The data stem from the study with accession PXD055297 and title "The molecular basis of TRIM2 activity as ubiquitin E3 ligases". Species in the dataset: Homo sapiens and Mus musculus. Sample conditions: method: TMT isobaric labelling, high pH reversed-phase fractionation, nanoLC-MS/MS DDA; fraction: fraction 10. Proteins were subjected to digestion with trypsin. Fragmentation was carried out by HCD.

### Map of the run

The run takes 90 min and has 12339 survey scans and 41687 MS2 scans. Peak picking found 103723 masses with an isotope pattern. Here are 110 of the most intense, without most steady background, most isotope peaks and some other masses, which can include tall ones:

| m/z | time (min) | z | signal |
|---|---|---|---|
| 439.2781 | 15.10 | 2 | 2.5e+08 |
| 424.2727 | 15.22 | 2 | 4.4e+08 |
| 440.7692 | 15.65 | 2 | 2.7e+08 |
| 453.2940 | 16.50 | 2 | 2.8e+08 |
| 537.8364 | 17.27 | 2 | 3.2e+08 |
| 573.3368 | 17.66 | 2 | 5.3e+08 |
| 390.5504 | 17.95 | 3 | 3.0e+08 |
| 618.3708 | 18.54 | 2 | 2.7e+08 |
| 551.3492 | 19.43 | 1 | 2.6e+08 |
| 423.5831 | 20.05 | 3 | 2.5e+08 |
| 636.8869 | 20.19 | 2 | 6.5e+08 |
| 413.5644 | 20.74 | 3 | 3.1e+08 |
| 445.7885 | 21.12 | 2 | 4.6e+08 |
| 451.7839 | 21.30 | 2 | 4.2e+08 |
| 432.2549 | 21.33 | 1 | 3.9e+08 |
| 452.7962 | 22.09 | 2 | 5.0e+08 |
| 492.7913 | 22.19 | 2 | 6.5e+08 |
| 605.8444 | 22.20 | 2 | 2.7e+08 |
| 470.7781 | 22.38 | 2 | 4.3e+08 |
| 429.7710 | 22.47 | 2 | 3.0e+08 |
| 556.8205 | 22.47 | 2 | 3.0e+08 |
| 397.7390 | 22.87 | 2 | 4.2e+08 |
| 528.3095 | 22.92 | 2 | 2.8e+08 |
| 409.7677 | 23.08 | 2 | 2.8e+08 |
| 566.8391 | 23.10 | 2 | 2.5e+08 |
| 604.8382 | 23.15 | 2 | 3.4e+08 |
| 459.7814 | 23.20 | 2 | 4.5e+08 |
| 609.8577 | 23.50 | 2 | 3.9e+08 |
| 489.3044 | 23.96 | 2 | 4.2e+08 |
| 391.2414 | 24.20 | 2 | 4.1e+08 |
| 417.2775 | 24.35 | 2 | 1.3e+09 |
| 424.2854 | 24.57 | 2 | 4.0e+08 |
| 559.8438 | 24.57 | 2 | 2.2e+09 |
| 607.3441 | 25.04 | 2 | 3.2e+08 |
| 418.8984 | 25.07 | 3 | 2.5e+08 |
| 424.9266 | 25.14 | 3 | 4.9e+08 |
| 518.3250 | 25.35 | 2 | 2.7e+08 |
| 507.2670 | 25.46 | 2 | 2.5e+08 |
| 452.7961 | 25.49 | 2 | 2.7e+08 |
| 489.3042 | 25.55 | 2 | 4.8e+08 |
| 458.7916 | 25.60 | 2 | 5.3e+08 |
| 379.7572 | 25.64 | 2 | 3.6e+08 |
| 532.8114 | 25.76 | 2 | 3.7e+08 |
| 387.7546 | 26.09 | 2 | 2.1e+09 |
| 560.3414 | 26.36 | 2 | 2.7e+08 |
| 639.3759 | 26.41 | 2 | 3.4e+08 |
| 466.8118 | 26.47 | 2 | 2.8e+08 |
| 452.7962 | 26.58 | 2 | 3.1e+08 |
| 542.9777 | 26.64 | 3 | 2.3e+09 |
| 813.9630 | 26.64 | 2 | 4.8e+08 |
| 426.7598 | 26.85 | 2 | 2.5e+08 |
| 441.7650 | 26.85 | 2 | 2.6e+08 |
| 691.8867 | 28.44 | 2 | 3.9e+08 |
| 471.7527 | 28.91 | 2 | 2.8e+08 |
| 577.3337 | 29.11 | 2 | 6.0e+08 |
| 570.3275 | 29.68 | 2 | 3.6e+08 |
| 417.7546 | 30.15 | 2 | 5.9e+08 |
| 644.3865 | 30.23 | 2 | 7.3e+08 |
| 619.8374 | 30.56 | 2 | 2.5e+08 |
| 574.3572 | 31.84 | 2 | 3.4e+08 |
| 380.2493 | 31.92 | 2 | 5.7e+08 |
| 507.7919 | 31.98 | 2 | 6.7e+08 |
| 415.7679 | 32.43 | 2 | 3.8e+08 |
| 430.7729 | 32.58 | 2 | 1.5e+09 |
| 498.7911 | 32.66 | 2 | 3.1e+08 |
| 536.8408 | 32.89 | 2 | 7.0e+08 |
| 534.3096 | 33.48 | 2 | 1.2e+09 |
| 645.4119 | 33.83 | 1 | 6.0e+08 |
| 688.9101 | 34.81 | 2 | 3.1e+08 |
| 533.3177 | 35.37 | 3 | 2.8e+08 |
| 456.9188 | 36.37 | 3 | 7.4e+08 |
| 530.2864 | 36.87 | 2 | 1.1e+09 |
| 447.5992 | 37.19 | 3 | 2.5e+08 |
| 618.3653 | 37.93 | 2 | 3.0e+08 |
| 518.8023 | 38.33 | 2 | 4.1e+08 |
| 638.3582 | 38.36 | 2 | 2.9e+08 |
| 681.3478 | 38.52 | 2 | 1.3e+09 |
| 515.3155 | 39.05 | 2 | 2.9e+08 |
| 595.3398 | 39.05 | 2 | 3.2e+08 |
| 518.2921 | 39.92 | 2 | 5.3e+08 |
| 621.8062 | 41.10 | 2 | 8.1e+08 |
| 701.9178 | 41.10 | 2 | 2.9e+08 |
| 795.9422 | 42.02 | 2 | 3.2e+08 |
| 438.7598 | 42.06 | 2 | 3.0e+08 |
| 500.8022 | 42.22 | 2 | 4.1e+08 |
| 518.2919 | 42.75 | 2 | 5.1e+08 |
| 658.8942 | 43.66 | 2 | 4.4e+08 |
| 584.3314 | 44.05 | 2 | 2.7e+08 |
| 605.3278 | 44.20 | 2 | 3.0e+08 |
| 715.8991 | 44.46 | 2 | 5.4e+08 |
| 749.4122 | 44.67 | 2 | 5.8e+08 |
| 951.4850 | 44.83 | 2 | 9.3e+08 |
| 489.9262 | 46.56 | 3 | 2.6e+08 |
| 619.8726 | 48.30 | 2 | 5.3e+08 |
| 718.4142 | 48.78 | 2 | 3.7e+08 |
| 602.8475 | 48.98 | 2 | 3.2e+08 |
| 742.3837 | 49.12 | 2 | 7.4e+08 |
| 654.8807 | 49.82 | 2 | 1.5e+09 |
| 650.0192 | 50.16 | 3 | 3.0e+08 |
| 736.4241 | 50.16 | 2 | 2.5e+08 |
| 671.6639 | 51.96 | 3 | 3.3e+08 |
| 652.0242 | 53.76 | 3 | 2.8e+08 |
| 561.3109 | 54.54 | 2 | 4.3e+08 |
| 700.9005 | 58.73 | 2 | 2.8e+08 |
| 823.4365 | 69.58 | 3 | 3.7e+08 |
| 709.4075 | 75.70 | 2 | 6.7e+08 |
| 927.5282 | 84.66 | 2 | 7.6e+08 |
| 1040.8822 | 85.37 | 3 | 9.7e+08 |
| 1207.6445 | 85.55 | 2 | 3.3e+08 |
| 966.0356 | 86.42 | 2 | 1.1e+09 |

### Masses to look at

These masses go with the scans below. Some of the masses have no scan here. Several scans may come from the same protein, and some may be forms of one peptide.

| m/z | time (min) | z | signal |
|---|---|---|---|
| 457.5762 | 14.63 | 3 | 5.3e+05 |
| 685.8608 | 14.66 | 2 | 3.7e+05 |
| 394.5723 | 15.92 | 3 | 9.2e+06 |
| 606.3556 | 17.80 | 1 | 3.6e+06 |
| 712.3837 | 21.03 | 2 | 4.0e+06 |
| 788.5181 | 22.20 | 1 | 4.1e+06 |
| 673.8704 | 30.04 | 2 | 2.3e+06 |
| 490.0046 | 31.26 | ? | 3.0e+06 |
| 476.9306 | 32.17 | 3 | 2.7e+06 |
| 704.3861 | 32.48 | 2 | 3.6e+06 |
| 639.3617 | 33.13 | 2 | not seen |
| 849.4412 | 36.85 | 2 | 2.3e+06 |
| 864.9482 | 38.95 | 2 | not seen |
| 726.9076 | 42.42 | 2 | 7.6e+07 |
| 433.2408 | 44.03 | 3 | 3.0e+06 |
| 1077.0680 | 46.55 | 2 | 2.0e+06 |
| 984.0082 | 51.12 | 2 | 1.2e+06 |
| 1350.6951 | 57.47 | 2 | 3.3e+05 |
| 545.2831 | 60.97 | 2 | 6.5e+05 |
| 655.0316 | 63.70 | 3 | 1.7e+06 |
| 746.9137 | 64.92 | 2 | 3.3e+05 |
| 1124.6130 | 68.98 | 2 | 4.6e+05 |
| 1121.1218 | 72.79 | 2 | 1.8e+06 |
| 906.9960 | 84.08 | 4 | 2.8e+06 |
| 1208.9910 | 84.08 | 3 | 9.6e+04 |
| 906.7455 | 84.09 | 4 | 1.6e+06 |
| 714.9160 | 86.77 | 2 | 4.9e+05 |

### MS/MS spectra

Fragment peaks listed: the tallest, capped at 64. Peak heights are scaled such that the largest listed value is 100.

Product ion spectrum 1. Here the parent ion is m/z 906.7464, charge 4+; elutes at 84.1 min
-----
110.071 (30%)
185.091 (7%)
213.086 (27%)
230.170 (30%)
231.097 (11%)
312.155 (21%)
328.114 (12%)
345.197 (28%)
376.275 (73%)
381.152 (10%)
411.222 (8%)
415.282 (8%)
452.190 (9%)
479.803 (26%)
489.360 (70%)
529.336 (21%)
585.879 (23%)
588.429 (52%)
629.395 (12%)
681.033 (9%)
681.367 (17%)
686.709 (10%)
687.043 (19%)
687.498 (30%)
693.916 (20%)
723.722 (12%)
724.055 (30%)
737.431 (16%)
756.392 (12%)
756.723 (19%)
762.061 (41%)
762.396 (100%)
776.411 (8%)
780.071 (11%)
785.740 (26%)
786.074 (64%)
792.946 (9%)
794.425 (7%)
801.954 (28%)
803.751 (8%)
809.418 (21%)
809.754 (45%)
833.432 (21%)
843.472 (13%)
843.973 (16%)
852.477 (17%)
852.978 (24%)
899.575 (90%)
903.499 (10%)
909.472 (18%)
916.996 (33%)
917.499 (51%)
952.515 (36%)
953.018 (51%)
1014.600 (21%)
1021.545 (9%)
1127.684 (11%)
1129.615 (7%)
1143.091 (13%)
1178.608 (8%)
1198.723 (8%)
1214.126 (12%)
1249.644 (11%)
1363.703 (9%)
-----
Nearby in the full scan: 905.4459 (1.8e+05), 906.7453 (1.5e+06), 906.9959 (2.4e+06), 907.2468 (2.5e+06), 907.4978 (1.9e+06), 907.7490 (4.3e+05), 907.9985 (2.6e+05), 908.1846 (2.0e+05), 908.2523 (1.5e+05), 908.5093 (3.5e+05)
Identified fragments: 376.275 y1; 489.360 y2; 588.429 y3; 687.498 y4; 899.575 y6; 1014.600 y7; 1127.684 y8; 1198.723 y9; 415.282 b3^2; 479.803 b4^2; 529.336 b5^2; 585.879 b6^2; 629.395 b7^2; 693.916 b8^2; 737.431 b9^2; 801.954 b10^2; 852.477 b11^2; 916.996 b12^2; 952.515 b13^2; 681.033 b14^3; 723.722 b15^3; 762.061 b16^3; 785.740 b17^3; 809.418 b18^3; 792.946 b10-18^2; 843.472 b11-18^2; 185.091 int(DP-28); 213.086 int(DP); 231.097 int(ET); 312.155 int(PDV); 328.114 int(DPD); 381.152 int(HQD); 411.222 int(PDVV); 452.190 int(AHQD); 110.071 immonium H; 230.170 whole tag; 681.367 b14^3 iso1; 724.055 b15^3 iso1; 762.396 b16^3 iso1; 786.074 b17^3 iso1; 809.754 b18^3 iso1; 843.973 b11-18^2 iso1; 852.978 b11^2 iso1; 917.499 b12^2 iso1; 953.018 b13^2 iso1
Peptide: [TMT6plex]-IK[TMT6plex]EEVLSESETEAHQDAAALDPDVVIK[TMT6plex] - very high, 99%

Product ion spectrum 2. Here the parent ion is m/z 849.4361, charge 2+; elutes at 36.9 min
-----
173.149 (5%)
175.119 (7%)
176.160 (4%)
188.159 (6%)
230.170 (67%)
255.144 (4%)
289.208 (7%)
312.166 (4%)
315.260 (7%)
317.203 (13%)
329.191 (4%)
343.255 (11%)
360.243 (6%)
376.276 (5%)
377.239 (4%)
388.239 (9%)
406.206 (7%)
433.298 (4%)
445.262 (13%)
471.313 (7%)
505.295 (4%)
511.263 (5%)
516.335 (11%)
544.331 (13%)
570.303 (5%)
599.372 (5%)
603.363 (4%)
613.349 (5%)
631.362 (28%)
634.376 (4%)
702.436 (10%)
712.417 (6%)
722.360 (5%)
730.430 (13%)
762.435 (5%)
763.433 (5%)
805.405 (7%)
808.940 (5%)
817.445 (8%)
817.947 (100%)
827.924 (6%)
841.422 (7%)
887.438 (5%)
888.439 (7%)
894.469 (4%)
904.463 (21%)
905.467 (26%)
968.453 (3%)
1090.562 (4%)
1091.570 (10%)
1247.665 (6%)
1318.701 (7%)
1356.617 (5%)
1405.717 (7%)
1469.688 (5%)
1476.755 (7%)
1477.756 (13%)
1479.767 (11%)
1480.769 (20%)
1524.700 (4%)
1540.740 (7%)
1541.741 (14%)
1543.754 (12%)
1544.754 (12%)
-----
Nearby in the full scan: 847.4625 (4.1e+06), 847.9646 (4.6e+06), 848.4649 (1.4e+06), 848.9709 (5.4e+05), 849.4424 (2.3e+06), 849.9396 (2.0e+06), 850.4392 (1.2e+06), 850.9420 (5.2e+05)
Identified fragments: 175.119 y1; 406.206 y4; 343.255 b1; 471.313 b2; 599.372 b3; 762.435 b4; 315.260 a1; 230.170 whole tag
Peptide: [TMT6plex]-LQQYTQATESSGR - moderate, 70%

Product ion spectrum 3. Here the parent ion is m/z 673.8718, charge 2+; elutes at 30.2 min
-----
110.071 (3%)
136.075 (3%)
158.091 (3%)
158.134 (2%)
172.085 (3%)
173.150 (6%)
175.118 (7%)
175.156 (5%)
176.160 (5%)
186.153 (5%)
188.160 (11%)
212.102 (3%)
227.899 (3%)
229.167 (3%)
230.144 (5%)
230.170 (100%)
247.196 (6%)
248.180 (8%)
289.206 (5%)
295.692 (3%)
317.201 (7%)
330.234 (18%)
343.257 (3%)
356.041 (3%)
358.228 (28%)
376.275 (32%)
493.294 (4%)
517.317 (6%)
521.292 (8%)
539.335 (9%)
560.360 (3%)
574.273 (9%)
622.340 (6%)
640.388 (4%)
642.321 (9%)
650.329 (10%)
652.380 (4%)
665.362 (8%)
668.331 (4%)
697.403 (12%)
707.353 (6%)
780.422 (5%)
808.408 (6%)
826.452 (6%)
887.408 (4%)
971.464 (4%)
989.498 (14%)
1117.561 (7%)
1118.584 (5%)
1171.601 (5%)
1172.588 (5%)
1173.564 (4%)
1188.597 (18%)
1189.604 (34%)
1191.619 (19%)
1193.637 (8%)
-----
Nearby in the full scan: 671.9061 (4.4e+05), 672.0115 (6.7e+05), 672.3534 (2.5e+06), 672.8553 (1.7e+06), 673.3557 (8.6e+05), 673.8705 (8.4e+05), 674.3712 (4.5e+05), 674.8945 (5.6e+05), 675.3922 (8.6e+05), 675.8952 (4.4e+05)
Identified fragments: 376.275 y1; 539.335 y2; 640.388 y3; 697.403 y4; 826.452 y5; 989.498 y6; 358.228 b1; 521.292 b2; 650.329 b3; 707.353 b4; 808.408 b5; 971.464 b6; 330.234 a1; 493.294 a2; 622.340 a3; 665.362 parent-17^2; 136.075 immonium Y; 230.170 whole tag
Peptide: [TMT6plex]-QYEGTYK[TMT6plex] - very high, 99%

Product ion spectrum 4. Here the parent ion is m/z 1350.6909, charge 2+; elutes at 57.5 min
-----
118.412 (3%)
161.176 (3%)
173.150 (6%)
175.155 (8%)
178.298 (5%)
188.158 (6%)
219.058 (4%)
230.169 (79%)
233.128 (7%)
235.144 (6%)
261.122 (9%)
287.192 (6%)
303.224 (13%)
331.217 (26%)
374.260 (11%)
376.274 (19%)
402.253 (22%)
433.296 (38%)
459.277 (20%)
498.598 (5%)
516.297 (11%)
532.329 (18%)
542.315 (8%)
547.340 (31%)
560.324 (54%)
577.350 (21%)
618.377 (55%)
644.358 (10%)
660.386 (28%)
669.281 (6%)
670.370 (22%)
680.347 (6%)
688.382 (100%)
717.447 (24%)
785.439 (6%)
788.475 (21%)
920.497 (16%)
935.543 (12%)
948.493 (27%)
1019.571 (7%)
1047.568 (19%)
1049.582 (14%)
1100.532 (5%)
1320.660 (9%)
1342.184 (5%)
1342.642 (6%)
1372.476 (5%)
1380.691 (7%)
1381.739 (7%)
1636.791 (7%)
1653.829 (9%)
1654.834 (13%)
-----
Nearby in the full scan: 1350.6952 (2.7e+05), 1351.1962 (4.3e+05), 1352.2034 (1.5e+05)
Identified fragments: 376.274 y1; 433.296 y2; 547.340 y3; 618.377 y4; 717.447 y5; 788.475 y6; 935.543 y7; 1049.582 y8; 1653.829 y14; 331.217 b1; 402.253 b2; 459.277 b3; 560.324 b4; 688.382 b5; 785.439 b6; 948.493 b7; 1047.568 b8; 1320.660 b11; 1636.791 y14-17; 542.315 b4-18; 670.370 b5-18; 303.224 a1; 374.260 a2; 532.329 a4; 660.386 a5; 920.497 a7; 1019.571 a8; 1342.184 parent-17^2; 233.128 int(PY-28); 261.122 int(PY); 230.169 whole tag; 1654.834 y14 iso1
Peptide: [TMT6plex]-TAGTQPYVGTDTTENFAVANGK[TMT6plex] - very high, 99%

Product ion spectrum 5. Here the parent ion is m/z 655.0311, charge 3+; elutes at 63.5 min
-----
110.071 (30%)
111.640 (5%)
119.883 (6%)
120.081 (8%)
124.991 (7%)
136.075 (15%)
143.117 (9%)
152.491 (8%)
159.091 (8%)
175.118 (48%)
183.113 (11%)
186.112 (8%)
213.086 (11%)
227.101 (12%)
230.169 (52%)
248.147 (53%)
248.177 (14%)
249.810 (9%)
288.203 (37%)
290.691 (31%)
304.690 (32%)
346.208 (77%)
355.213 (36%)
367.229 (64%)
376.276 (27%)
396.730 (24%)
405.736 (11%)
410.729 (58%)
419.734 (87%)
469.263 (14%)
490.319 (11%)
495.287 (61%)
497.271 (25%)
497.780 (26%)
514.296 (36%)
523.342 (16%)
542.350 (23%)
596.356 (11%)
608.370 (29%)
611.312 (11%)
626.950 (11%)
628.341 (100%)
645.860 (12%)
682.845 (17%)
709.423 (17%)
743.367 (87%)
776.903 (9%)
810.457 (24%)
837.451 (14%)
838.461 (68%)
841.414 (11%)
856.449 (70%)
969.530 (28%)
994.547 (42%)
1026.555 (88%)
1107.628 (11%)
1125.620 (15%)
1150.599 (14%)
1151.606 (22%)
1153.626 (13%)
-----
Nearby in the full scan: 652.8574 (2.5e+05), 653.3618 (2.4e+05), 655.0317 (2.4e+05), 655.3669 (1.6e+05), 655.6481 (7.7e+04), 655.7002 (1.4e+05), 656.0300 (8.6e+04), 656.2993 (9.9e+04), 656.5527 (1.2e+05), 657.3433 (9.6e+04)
Identified fragments: 175.118 y1; 288.203 y2; 514.296 y4; 628.341 y5; 743.367 y6; 856.449 y7; 969.530 y8; 1026.555 y9; 1125.620 y10; 367.229 b1; 495.287 b2; 248.147 b2^2; 608.370 b3; 304.690 b3^2; 709.423 b4; 355.213 b4^2; 838.461 b5; 419.734 b5^2; 469.263 b6^2; 994.547 b7; 497.780 b7^2; 1107.628 b8; 497.271 y4-17; 611.312 y5-17; 346.208 b4-18^2; 410.729 b5-18^2; 227.101 int(PE); 110.071 immonium H; 230.169 whole tag
Peptide: [TMT6plex]-HQLTEVGLLDNPELR - very high, 99%

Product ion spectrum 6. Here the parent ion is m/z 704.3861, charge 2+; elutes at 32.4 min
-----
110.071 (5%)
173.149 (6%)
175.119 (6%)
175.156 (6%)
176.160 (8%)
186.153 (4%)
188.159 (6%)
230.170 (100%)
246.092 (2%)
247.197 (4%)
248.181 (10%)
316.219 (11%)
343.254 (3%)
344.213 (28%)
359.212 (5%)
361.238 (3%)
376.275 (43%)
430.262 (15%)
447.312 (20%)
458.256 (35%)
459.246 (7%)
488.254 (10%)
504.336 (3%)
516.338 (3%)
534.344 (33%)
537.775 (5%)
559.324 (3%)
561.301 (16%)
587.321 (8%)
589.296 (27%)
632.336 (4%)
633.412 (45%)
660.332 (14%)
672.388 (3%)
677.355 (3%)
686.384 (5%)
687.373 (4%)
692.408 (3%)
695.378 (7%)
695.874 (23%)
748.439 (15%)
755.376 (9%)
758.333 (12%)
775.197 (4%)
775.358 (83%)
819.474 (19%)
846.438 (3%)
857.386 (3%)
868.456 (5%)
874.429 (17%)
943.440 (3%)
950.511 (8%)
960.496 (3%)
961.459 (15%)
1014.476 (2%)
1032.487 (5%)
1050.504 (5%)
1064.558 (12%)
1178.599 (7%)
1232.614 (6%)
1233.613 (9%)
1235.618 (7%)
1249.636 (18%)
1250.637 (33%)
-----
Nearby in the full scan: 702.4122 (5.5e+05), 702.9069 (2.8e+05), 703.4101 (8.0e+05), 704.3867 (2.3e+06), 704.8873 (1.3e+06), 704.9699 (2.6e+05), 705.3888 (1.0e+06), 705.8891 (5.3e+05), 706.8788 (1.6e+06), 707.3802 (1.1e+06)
Identified fragments: 376.275 y1; 447.312 y2; 534.344 y3; 633.412 y4; 748.439 y5; 819.474 y6; 950.511 y7; 1064.558 y8; 344.213 b1; 458.256 b2; 589.296 b3; 660.332 b4; 775.358 b5; 874.429 b6; 961.459 b7; 1032.487 b8; 516.338 y3-18; 758.333 b5-17; 943.440 b7-18; 316.219 a1; 430.262 a2; 561.301 a3; 632.336 a4; 846.438 a6; 695.378 parent-18^2; 695.874 parent-17^2; 246.092 int(NM); 230.170 whole tag
Peptide: [TMT6plex]-NNMADVSAK[TMT6plex] - very high, 99%

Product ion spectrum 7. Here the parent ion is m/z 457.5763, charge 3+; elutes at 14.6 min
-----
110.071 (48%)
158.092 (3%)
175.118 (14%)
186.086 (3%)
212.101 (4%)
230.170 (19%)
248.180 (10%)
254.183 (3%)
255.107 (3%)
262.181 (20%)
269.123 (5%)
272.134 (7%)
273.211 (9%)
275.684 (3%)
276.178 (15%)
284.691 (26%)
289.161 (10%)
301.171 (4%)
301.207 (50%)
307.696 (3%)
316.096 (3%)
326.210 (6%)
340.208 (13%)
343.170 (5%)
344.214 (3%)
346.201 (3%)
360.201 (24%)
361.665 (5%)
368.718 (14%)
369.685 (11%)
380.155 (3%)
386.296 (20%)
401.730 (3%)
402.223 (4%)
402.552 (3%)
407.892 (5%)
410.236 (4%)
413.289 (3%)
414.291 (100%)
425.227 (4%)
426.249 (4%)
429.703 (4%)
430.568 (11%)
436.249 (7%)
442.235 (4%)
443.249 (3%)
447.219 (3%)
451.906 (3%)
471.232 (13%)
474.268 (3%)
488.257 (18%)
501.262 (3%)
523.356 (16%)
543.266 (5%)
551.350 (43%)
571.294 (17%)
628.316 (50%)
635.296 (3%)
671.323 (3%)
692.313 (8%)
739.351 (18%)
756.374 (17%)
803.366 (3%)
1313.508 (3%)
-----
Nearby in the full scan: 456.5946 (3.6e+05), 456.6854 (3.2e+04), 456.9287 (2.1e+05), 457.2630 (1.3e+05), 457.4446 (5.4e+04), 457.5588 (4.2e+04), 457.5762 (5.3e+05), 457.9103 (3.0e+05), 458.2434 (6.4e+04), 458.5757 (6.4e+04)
Identified fragments: 175.118 y1; 289.161 y2; 360.201 y3; 488.257 y4; 635.296 y5; 692.313 y6; 301.207 b1; 414.291 b2; 551.350 b3; 276.178 b3^2; 340.208 b4^2; 368.718 b5^2; 442.235 b6^2; 158.092 y1-17; 272.134 y2-17; 343.170 y3-17; 471.232 y4-17; 571.294 y5-64; 628.316 y6-64; 756.374 y7-64; 273.211 a1; 386.296 a2; 523.356 a3; 186.086 int(QG); 110.071 immonium H; 230.170 whole tag
Peptide: [TMT6plex]-ALHQGM[Oxidation]QANR - very high, 99%

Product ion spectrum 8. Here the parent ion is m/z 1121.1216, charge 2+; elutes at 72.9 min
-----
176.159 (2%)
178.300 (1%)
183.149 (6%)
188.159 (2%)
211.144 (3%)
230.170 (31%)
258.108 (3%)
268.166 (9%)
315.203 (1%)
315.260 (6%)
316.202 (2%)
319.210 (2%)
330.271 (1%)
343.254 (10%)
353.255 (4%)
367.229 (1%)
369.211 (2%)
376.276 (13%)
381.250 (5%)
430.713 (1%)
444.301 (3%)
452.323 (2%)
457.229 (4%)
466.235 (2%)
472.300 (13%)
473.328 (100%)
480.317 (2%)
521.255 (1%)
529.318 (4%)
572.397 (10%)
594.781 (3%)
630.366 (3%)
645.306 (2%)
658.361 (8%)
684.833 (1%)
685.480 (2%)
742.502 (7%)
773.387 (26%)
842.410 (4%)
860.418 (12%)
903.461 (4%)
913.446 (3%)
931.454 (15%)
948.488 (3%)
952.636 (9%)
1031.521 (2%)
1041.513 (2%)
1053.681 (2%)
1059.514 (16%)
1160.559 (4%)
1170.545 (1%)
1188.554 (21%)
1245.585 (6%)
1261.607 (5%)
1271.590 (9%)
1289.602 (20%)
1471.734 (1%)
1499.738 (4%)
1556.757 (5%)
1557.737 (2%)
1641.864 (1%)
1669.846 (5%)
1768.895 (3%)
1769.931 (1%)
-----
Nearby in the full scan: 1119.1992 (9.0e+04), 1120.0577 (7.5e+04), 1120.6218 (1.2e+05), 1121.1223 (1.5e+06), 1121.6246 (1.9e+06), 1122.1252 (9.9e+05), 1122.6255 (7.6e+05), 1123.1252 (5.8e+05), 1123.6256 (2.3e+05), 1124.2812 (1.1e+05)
Identified fragments: 376.276 y1; 473.328 y2; 572.397 y3; 685.480 y4; 742.502 y5; 952.636 y7; 1053.681 y8; 1769.931 y15; 343.254 b1; 472.300 b2; 529.318 b3; 658.361 b4; 773.387 b5; 860.418 b6; 931.454 b7; 1059.514 b8; 1188.554 b9; 1289.602 b10; 1499.738 b12; 1556.757 b13; 1669.846 b14; 842.410 b6-18; 913.446 b7-18; 1041.513 b8-18; 1170.545 b9-18; 1271.590 b10-18; 315.260 a1; 444.301 a2; 630.366 a4; 903.461 a7; 1031.521 a8; 1160.559 a9; 1261.607 a10; 183.149 int(PI-28); 211.144 int(PI); 258.108 int(QE); 268.166 int(PIG); 369.211 int(TPIG); 381.250 int(PIGL); 480.317 int(PIGLV); 230.170 whole tag
Peptide: [TMT6plex]-LEGEDSAQETPIGLVPK[TMT6plex] - very high, 99%

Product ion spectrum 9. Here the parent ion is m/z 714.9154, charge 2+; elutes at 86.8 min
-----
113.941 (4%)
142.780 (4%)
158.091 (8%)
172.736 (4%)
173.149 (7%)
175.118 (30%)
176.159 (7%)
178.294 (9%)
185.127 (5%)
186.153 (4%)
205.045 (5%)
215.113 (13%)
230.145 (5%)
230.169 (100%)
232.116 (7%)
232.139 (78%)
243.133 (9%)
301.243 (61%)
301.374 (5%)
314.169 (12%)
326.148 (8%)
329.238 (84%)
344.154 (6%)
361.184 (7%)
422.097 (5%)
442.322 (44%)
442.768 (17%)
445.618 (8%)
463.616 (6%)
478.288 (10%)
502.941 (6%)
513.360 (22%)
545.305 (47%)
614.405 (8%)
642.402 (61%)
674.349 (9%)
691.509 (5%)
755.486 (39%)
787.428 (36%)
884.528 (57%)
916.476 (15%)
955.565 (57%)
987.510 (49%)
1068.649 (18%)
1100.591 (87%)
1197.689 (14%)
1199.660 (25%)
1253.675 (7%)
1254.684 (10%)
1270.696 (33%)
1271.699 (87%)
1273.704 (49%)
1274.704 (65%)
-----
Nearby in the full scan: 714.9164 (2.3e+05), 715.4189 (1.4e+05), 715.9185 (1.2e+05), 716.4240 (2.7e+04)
Identified fragments: 175.118 y1; 232.139 y2; 361.184 y3; 545.305 y5; 674.349 y6; 787.428 y7; 916.476 y8; 987.510 y9; 1100.591 y10; 329.238 b1; 442.322 b2; 513.360 b3; 642.402 b4; 755.486 b5; 884.528 b6; 955.565 b7; 1068.649 b8; 1197.689 b9; 158.091 y1-17; 215.113 y2-17; 344.154 y3-17; 301.243 a1; 614.405 a4; 185.127 int(LA); 243.133 int(EL); 314.169 int(LAE); 230.169 whole tag
Peptide: [TMT6plex]-VLAELEALEGR - very high, 99%

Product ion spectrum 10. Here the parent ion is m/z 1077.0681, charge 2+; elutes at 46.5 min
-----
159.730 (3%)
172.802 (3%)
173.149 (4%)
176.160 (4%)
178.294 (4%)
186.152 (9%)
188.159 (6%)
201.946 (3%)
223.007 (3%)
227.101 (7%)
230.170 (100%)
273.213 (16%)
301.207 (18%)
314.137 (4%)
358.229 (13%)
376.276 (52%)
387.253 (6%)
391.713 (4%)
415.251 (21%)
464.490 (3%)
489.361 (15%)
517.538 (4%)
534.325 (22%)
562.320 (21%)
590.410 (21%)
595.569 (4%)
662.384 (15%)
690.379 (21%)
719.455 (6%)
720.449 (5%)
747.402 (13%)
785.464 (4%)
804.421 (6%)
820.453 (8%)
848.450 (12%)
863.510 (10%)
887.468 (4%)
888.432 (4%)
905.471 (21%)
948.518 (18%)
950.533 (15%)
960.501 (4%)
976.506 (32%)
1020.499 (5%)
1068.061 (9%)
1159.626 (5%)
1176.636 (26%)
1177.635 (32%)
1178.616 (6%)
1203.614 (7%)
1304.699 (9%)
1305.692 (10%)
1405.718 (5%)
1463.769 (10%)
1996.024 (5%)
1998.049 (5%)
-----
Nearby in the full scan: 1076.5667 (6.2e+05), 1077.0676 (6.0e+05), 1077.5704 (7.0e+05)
Identified fragments: no ion series assigned
Peptide: none found
Part of the spectrum fits: [TMT6plex]-AGGFQGTGAPESGSETLK[TMT6plex], charge 2, m/z 1076.56; its peaks: 358.229 b2; 376.276 y1; 415.251 b3; 489.361 y2; 562.320 b4; 590.410 y3; 690.379 b5; 719.455 y4; 747.402 b6; 848.450 b7; 905.471 b8; 950.533 y7; 976.506 b9; 1176.636 y9

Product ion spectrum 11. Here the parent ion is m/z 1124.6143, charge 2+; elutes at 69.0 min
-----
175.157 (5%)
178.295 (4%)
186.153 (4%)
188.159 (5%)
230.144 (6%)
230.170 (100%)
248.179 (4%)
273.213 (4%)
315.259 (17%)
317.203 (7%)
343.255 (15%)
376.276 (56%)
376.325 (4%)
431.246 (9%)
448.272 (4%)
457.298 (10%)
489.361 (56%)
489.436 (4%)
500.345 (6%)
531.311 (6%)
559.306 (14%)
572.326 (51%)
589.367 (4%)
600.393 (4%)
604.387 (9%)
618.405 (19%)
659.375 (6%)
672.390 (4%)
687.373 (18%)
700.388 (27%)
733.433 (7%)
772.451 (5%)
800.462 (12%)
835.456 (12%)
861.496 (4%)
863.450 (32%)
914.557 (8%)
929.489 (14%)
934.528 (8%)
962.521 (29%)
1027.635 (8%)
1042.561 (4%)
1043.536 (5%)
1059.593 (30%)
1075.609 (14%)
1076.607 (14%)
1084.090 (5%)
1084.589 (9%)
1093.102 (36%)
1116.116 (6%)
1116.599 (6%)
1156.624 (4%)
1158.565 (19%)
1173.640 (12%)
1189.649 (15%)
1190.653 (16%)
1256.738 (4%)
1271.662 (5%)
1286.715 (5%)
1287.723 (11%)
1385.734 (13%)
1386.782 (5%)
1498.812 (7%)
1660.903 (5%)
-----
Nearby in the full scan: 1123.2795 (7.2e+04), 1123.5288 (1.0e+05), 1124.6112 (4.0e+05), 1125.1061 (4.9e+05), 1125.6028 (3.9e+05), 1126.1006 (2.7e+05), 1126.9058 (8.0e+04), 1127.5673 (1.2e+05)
Identified fragments: 376.276 y1; 489.361 y2; 604.387 y3; 317.203 b1; 431.246 b2; 559.306 b3; 929.489 b6; 1173.640 y8-17; 531.311 a3; 230.170 whole tag
Peptide: [TMT6plex]-SNQQLEQDLNLMDIK[TMT6plex] isolated at M+1 - low, 45% / [TMT6plex]-SNQQLEQDLNIMDIK[TMT6plex] isolated at M+1 - low, 45%

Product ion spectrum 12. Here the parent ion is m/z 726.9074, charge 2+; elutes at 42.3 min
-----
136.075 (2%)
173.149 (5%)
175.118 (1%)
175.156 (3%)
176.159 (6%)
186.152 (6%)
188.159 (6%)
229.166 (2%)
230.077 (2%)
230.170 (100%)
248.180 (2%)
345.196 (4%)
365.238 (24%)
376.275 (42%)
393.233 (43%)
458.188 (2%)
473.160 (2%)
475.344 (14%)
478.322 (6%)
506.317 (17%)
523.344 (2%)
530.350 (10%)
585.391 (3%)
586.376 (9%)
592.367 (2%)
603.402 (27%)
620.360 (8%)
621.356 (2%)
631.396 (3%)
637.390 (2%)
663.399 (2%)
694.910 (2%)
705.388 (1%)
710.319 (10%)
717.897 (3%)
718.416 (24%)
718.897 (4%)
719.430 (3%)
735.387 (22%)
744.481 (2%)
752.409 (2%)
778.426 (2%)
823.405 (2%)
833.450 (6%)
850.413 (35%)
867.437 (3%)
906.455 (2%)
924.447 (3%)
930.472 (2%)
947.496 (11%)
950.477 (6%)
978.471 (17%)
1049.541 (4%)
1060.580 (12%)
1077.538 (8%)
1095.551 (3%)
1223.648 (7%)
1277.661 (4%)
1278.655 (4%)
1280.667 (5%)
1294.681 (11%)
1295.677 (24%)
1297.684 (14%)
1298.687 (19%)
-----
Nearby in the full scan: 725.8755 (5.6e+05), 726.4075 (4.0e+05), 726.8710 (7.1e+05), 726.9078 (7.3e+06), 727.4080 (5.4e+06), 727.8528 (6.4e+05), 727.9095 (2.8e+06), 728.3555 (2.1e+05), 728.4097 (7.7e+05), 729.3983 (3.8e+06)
Identified fragments: no ion series assigned
Peptide: unassigned

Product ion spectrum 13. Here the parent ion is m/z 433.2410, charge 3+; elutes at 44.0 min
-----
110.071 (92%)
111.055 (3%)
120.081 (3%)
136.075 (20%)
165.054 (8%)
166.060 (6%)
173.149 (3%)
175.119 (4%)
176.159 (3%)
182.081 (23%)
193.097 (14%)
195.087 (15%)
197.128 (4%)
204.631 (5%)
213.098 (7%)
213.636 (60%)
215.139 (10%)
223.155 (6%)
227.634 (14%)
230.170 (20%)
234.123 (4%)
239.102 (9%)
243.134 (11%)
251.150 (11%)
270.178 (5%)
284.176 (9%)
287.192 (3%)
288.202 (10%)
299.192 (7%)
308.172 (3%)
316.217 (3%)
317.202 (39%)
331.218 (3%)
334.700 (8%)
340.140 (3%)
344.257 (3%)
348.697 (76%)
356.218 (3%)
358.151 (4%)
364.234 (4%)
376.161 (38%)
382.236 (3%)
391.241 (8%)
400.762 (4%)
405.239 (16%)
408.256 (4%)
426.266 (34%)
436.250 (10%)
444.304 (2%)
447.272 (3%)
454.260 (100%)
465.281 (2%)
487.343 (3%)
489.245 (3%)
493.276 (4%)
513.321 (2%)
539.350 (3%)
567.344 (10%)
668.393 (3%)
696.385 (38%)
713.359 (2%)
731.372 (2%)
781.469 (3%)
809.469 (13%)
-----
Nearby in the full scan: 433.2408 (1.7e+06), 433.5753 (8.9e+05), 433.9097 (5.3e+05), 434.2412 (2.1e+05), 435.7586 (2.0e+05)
Identified fragments: 182.081 y1; 239.102 y2; 376.161 y3; 489.245 y4; 731.372 y6; 317.202 b1; 454.260 b2; 227.634 b2^2; 567.344 b3; 284.176 b3^2; 696.385 b4; 348.697 b4^2; 809.469 b5; 405.239 b5^2; 358.151 y3-18; 713.359 y6-18; 436.250 b2-18; 426.266 a2; 539.350 a3; 668.393 a4; 195.087 int(HG); 215.139 int(IE-28); 223.155 int(HI-28); 243.134 int(IE); 251.150 int(HI); 308.172 int(IHG); 356.218 int(IEI); 364.234 int(IIH); 493.276 int(HIEI); 110.071 immonium H; 136.075 immonium Y; 230.170 whole tag
Peptide: [TMT6plex]-SHIEIIHGY - very high, 99%

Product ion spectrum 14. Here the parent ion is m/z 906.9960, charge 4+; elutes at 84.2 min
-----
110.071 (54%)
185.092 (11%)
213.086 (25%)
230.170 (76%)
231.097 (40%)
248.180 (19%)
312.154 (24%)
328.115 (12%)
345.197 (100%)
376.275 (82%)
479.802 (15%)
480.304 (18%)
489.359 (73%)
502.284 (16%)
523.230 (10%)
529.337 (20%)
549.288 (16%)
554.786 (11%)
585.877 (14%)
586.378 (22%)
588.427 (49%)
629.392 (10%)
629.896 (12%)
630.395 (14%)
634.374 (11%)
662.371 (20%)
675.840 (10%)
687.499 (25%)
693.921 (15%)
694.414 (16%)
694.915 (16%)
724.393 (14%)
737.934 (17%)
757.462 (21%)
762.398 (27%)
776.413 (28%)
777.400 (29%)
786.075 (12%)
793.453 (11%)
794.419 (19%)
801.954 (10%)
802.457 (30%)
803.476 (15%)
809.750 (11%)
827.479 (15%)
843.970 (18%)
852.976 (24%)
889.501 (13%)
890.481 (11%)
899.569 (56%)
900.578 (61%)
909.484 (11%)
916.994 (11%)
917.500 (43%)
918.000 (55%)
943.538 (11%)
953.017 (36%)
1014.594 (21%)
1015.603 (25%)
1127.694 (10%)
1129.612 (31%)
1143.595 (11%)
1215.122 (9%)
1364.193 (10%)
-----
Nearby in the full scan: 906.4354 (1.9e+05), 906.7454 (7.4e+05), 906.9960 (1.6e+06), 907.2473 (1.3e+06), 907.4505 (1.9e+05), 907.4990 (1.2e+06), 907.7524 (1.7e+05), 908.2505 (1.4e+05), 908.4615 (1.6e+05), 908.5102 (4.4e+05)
Identified fragments: 376.275 y1; 489.359 y2; 588.427 y3; 687.499 y4; 899.569 y6; 1014.594 y7; 1127.694 y8; 479.802 b4^2; 529.337 b5^2; 585.877 b6^2; 629.392 b7^2; 693.921 b8^2; 801.954 b10^2; 916.994 b12^2; 793.453 b10-17^2; 843.970 b11-17^2; 312.154 int(PDV); 328.115 int(DPD); 110.071 immonium H; 230.170 whole tag; 480.304 b4^2 iso1; 586.378 b6^2 iso1; 629.896 b7^2 iso1; 630.395 b7^2 iso2; 802.457 b10^2 iso1; 900.578 y6 iso1; 917.500 b12^2 iso1; 918.000 b12^2 iso2; 1015.603 y7 iso1
Peptide: [TMT6plex]-IK[TMT6plex]EEVLSESETEAHQDAAALDPDVVIK[TMT6plex] isolated at M+1 - very high, 98%

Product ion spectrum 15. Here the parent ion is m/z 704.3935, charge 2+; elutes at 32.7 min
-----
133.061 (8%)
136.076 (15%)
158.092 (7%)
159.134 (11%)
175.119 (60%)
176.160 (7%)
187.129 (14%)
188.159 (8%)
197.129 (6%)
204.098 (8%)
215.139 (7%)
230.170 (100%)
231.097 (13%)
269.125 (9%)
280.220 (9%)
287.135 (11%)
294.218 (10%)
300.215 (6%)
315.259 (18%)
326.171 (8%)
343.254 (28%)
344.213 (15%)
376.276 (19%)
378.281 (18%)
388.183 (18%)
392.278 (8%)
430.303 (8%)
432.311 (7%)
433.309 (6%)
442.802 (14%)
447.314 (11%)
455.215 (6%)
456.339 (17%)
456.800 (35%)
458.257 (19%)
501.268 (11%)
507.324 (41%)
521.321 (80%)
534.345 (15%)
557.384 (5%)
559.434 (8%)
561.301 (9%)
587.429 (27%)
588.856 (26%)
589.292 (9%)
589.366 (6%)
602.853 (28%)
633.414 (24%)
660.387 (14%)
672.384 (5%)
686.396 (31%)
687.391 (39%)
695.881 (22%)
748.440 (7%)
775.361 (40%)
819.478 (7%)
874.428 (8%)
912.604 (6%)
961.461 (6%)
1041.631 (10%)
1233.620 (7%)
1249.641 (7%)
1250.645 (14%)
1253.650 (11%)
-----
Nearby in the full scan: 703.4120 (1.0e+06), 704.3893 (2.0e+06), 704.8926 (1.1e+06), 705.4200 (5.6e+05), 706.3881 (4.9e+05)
Same precursor as scan 6 and at about the same time. Recurring here: that scan's b6, b7, y1, y2, y3, y4, y5 and y6.
Identified fragments: 376.276 y1; 447.314 y2; 534.345 y3; 633.414 y4; 748.440 y5; 819.478 y6; 344.213 b1; 458.257 b2; 589.292 b3; 775.361 b5; 874.428 b6; 961.461 b7; 561.301 a3; 230.170 whole tag
Peptide: [TMT6plex]-NNMADVSAK[TMT6plex] - high, 90%

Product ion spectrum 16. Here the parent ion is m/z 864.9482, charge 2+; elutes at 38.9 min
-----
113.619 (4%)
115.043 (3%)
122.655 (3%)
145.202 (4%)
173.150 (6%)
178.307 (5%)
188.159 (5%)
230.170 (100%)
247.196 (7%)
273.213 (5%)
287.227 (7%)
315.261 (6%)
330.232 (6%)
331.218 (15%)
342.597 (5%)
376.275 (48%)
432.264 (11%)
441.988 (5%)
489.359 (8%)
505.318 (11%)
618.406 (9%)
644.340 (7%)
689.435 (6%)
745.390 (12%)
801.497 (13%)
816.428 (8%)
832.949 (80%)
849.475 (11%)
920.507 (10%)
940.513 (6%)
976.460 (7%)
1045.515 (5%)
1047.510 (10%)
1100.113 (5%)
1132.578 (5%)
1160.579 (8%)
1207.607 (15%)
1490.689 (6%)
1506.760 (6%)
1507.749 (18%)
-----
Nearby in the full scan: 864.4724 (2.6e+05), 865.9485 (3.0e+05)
Identified fragments: 376.275 y1; 505.318 y2; 618.406 y3; 689.435 y4; 849.475 y5; 920.507 y6; 331.218 b1; 432.264 b2; 1132.578 y8-18; 644.340 b4-64; 745.390 b5-64; 816.428 b6-64; 976.460 b7-64; 1160.579 b9-64; 832.949 parent-64^2; 230.170 whole tag
Peptide: [TMT6plex]-TTM[Oxidation]ETAC[Carbamidomethyl]ALEK[TMT6plex] - very high, 99%

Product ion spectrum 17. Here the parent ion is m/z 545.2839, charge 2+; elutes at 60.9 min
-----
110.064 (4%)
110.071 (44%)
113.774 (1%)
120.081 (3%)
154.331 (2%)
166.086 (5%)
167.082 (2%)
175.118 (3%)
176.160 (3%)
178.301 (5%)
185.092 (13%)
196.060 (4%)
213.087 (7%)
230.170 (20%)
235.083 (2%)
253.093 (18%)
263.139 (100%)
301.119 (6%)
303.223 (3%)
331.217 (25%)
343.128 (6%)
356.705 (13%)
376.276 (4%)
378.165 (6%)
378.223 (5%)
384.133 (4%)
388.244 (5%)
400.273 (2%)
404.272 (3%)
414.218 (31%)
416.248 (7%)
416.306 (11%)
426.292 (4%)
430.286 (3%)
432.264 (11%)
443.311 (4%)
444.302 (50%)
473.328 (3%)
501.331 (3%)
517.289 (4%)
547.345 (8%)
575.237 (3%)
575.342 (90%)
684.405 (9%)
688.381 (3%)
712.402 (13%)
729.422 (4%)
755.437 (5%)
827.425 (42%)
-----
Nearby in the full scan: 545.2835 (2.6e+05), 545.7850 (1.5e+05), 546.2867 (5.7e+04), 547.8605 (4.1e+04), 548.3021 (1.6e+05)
Identified fragments: 166.086 y1; 263.139 y2; 378.165 y3; 331.217 b1; 444.302 b2; 575.342 b3; 712.402 b4; 356.705 b4^2; 827.425 b5; 414.218 b5^2; 426.292 b2-18; 303.223 a1; 416.306 a2; 547.345 a3; 684.405 a4; 185.092 int(DP-28); 213.087 int(DP); 253.093 int(HD); 384.133 int(MHD); 110.071 immonium H; 120.081 immonium F; 230.170 whole tag
Peptide: [TMT6plex]-TIMHDPF - very high, 98%

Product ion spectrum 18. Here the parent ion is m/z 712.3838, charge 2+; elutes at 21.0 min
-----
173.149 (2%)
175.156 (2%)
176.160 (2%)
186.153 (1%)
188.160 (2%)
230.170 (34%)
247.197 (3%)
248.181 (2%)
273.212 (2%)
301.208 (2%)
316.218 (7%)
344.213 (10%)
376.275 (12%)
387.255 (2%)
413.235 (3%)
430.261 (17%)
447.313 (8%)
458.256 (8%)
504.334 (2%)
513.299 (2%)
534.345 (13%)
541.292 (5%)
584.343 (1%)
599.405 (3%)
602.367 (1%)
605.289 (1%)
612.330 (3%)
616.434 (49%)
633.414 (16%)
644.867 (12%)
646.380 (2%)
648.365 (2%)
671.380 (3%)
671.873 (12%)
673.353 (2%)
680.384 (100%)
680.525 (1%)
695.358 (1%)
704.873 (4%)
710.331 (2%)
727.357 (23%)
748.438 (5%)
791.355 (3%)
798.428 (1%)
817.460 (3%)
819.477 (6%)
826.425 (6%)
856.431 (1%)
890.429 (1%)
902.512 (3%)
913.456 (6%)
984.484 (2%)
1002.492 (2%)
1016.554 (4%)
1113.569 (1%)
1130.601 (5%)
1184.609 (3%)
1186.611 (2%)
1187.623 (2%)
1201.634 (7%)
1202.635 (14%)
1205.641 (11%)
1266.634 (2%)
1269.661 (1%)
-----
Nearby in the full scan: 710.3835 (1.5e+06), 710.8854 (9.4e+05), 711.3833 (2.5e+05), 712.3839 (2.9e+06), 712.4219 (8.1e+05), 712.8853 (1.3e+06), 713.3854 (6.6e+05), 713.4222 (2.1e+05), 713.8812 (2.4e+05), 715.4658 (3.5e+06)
Against scan 15, the neutral mass is about 15.98 Da heavier. Shared peaks include that scan's b1, b2, y1, y2, y3, y4, y5 and y6. Shifted by that mass: that scan's b5 to 791.355, b6 to 890.429.
Identified fragments: 376.275 y1; 447.313 y2; 534.345 y3; 633.414 y4; 748.438 y5; 819.477 y6; 344.213 b1; 458.256 b2; 605.289 b3; 791.355 b5; 890.429 b6; 902.512 y7-64; 1016.554 y8-64; 541.292 b3-64; 612.330 b4-64; 727.357 b5-64; 826.425 b6-64; 913.456 b7-64; 316.218 a1; 430.261 a2; 680.384 parent-64^2; 230.170 whole tag
Peptide: [TMT6plex]-NNM[Oxidation]ADVSAK[TMT6plex] - very high, 99%

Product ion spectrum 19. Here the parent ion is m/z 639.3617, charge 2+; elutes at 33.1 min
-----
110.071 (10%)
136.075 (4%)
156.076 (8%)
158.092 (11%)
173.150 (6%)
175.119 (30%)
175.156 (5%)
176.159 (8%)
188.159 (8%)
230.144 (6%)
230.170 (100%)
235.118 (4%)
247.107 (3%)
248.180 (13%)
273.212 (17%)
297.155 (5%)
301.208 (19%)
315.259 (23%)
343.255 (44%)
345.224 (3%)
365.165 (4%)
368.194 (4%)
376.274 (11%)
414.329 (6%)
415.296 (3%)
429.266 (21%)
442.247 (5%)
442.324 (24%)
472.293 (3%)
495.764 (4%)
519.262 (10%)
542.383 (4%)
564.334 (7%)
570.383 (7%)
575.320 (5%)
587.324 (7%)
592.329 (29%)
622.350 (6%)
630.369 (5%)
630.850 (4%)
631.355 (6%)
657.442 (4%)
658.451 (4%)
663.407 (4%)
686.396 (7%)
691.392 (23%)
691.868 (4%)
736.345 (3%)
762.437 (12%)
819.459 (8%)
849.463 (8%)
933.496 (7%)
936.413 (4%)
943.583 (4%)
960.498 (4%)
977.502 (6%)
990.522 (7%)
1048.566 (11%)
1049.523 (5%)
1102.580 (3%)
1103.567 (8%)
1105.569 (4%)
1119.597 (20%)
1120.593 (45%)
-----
Identified fragments: 175.119 y1; 345.224 y3; 587.324 y6; 686.396 y7; 849.463 y8; 977.502 y9; 301.208 b1; 429.266 b2; 592.329 b3; 691.392 b4; 762.437 b5; 819.459 b6; 933.496 b7; 990.522 b8; 158.092 y1-17; 442.247 y4-17; 960.498 y9-17; 273.212 a1; 564.334 a3; 663.407 a4; 630.850 parent-17^2; 136.075 immonium Y; 230.170 whole tag
Peptide: [TMT6plex]-AQYVAGNGLR - very high, 99%

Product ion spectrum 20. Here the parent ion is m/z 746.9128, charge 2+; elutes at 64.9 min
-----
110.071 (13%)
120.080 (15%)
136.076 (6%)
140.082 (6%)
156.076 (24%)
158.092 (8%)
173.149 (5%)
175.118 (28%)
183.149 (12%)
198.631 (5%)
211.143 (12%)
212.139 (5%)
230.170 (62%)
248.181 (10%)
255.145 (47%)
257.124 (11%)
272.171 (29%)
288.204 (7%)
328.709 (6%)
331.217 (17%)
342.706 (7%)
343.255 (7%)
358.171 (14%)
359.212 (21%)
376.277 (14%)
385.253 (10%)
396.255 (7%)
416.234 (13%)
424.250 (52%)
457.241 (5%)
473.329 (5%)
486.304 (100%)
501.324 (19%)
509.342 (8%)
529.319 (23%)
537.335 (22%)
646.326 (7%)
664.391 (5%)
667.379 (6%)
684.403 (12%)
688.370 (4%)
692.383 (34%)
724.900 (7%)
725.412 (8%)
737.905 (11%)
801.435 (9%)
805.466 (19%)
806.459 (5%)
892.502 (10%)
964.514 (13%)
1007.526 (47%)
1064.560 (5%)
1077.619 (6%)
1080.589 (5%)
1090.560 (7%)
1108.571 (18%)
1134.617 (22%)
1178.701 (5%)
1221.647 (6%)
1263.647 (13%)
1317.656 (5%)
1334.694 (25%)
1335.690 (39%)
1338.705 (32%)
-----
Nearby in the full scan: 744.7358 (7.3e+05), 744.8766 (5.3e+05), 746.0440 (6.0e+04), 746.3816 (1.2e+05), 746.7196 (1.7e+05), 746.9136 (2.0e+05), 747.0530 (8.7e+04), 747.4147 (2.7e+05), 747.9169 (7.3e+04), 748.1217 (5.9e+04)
Identified fragments: 175.118 y1; 272.171 y2; 385.253 y3; 486.304 y4; 688.370 y6; 801.435 y7; 964.514 y8; 1134.617 y10; 359.212 b1; 416.234 b2; 529.319 b3; 692.383 b4; 805.466 b5; 892.502 b6; 1007.526 b7; 1108.571 b8; 1221.647 b9; 158.092 y1-17; 255.145 y2-17; 1090.560 b8-18; 331.217 a1; 501.324 a3; 664.391 a4; 737.905 parent-18^2; 183.149 int(LP-28); 211.143 int(LP); 136.076 immonium Y; 230.170 whole tag
Peptide: [TMT6plex]-EGLYLSDTLPR - very high, 99%

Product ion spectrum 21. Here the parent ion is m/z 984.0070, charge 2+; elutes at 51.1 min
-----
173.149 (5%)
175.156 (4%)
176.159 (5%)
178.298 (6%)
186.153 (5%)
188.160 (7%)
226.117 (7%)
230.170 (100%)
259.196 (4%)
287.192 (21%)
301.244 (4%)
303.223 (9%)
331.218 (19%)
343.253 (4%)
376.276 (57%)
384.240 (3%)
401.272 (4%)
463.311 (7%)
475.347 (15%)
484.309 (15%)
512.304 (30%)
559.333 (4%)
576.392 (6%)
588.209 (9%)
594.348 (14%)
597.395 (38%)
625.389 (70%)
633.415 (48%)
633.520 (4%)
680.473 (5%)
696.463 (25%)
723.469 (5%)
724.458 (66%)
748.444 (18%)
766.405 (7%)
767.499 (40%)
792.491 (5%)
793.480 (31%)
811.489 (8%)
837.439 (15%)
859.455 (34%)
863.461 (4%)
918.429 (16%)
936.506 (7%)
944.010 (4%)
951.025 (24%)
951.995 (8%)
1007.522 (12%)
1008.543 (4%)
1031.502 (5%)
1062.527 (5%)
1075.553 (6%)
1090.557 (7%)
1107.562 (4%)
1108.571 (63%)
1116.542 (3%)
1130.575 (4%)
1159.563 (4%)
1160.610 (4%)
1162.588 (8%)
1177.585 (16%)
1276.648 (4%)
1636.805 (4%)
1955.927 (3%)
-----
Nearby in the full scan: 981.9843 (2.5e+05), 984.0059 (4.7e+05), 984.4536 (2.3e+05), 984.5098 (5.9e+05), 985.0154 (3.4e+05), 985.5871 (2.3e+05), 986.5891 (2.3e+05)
Identified fragments: 376.276 y1; 463.311 y2; 594.348 y3; 766.405 y5; 837.439 y6; 936.506 y7; 1636.805 y13; 331.218 b1; 918.429 b6; 1031.502 b7; 1130.575 b8; 303.223 a1; 230.170 whole tag
Peptide: [TMT6plex]-TPSC[Carbamidomethyl]QDIVAGDMSK[TMT6plex] - high, 90%

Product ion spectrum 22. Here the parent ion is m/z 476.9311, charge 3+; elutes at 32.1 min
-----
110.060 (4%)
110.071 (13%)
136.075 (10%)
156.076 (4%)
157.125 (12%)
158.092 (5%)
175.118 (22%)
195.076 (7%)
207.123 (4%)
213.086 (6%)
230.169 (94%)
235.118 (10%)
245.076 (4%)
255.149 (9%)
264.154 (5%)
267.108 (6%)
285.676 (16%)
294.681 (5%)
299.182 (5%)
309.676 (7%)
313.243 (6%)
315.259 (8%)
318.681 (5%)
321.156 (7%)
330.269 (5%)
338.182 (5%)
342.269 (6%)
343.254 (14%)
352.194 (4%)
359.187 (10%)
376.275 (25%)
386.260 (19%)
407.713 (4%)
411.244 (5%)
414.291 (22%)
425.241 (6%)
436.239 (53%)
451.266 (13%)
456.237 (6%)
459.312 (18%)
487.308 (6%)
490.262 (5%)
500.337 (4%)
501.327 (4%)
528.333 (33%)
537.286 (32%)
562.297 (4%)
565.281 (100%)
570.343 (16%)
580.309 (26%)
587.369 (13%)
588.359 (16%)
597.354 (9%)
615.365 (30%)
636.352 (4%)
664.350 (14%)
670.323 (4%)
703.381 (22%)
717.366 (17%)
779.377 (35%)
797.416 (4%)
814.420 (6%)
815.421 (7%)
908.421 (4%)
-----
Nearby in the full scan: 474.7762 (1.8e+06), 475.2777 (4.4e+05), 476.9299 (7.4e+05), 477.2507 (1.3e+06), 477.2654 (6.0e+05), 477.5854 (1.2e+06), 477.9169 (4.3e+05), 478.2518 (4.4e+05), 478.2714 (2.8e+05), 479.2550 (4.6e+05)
Identified fragments: 175.118 y1; 338.182 y2; 451.266 y3; 580.309 y4; 717.366 y5; 359.187 y5^2; 814.420 y6; 407.713 y6^2; 343.254 b1; 414.291 b2; 528.333 b3; 615.365 b4; 425.241 b6^2; 158.092 y1-17; 321.156 y2-17; 562.297 y4-18; 597.354 b4-18; 315.259 a1; 500.337 a3; 587.369 a4; 110.071 immonium H; 136.075 immonium Y; 230.169 whole tag
Peptide: [TMT6plex]-IANSPHELYR - very high, 99%

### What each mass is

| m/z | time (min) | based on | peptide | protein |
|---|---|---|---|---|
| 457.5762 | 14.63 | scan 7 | [TMT6plex]-ALHQGM[Oxidation]QANR | G6pdx |
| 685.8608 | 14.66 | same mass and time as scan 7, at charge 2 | [TMT6plex]-ALHQGM[Oxidation]QANR | G6pdx |
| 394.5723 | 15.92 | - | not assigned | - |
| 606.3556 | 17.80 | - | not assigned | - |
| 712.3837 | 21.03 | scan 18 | [TMT6plex]-NNM[Oxidation]ADVSAK[TMT6plex] | Rusf1 |
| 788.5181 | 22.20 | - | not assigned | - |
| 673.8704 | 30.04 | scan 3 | [TMT6plex]-QYEGTYK[TMT6plex] | G6pdx (or a close relative) |
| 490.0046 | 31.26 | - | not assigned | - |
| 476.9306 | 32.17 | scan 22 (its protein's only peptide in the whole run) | [TMT6plex]-IANSPHELYR | Col6a2 (rests on one peptide) |
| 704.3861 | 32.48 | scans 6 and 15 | [TMT6plex]-NNMADVSAK[TMT6plex] | Rusf1 |
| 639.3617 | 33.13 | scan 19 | [TMT6plex]-AQYVAGNGLR | Anapc4 |
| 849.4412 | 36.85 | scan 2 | [TMT6plex]-LQQYTQATESSGR (uncertain) | Lsp1, if the peptide is right |
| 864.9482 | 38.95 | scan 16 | [TMT6plex]-TTM[Oxidation]ETAC[Carbamidomethyl]ALEK[TMT6plex] | Fbxo22 |
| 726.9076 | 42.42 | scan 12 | not assigned | - |
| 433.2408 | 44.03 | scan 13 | [TMT6plex]-SHIEIIHGY | Gsr |
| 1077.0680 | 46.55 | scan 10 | not assigned | - |
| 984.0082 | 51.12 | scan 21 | [TMT6plex]-TPSC[Carbamidomethyl]QDIVAGDMSK[TMT6plex] | Lsp1 |
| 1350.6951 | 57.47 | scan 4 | [TMT6plex]-TAGTQPYVGTDTTENFAVANGK[TMT6plex] | Usp10 |
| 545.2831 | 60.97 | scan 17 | [TMT6plex]-TIMHDPF | Pck2 |
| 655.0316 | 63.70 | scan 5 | [TMT6plex]-HQLTEVGLLDNPELR | Fbxo22 |
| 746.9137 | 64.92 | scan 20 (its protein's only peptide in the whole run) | [TMT6plex]-EGLYLSDTLPR | Phldb2 (rests on one peptide) |
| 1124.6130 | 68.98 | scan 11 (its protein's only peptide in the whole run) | [TMT6plex]-SNQQLEQDLNLMDIK[TMT6plex] isolated at M+1 (I or L uncertain) | Iqgap3 (rests on one peptide) |
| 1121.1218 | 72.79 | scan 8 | [TMT6plex]-LEGEDSAQETPIGLVPK[TMT6plex] | Pck2 |
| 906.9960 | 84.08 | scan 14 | [TMT6plex]-IK[TMT6plex]EEVLSESETEAHQDAAALDPDVVIK[TMT6plex] isolated at M+1 | Anapc4 |
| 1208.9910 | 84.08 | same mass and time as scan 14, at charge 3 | [TMT6plex]-IK[TMT6plex]EEVLSESETEAHQDAAALDPDVVIK[TMT6plex] isolated at M+1 | Anapc4 |
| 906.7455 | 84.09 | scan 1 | [TMT6plex]-IK[TMT6plex]EEVLSESETEAHQDAAALDPDVVIK[TMT6plex] | Anapc4 |
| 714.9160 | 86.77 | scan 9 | [TMT6plex]-VLAELEALEGR | Pck2 |

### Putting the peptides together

- Scans 1, 14 and 19: 2 peptides of Anaphase-promoting complex subunit 4 (Anapc4, Q91W96). These scans cover residues 719-728 and 771-797 of its 807 residues.
- Scans 3 and 7: 2 peptides of Glucose-6-phosphate 1-dehydrogenase X (G6pdx, Q00612). These scans cover residues 127-136 and 502-508 of its 515 residues. 1 of the peptides could also come from a close relative.
- Scans 5 and 16: 2 peptides of F-box only protein 22 (Fbxo22, Q78JE5). These scans cover residues 126-136 and 203-217 of its 402 residues.
- Scans 8, 9 and 17: 3 peptides of Phosphoenolpyruvate carboxykinase [GTP], mitochondrial (Pck2, Q8BH04). These scans cover residues 492-498, 562-578 and 626-636 of its 640 residues.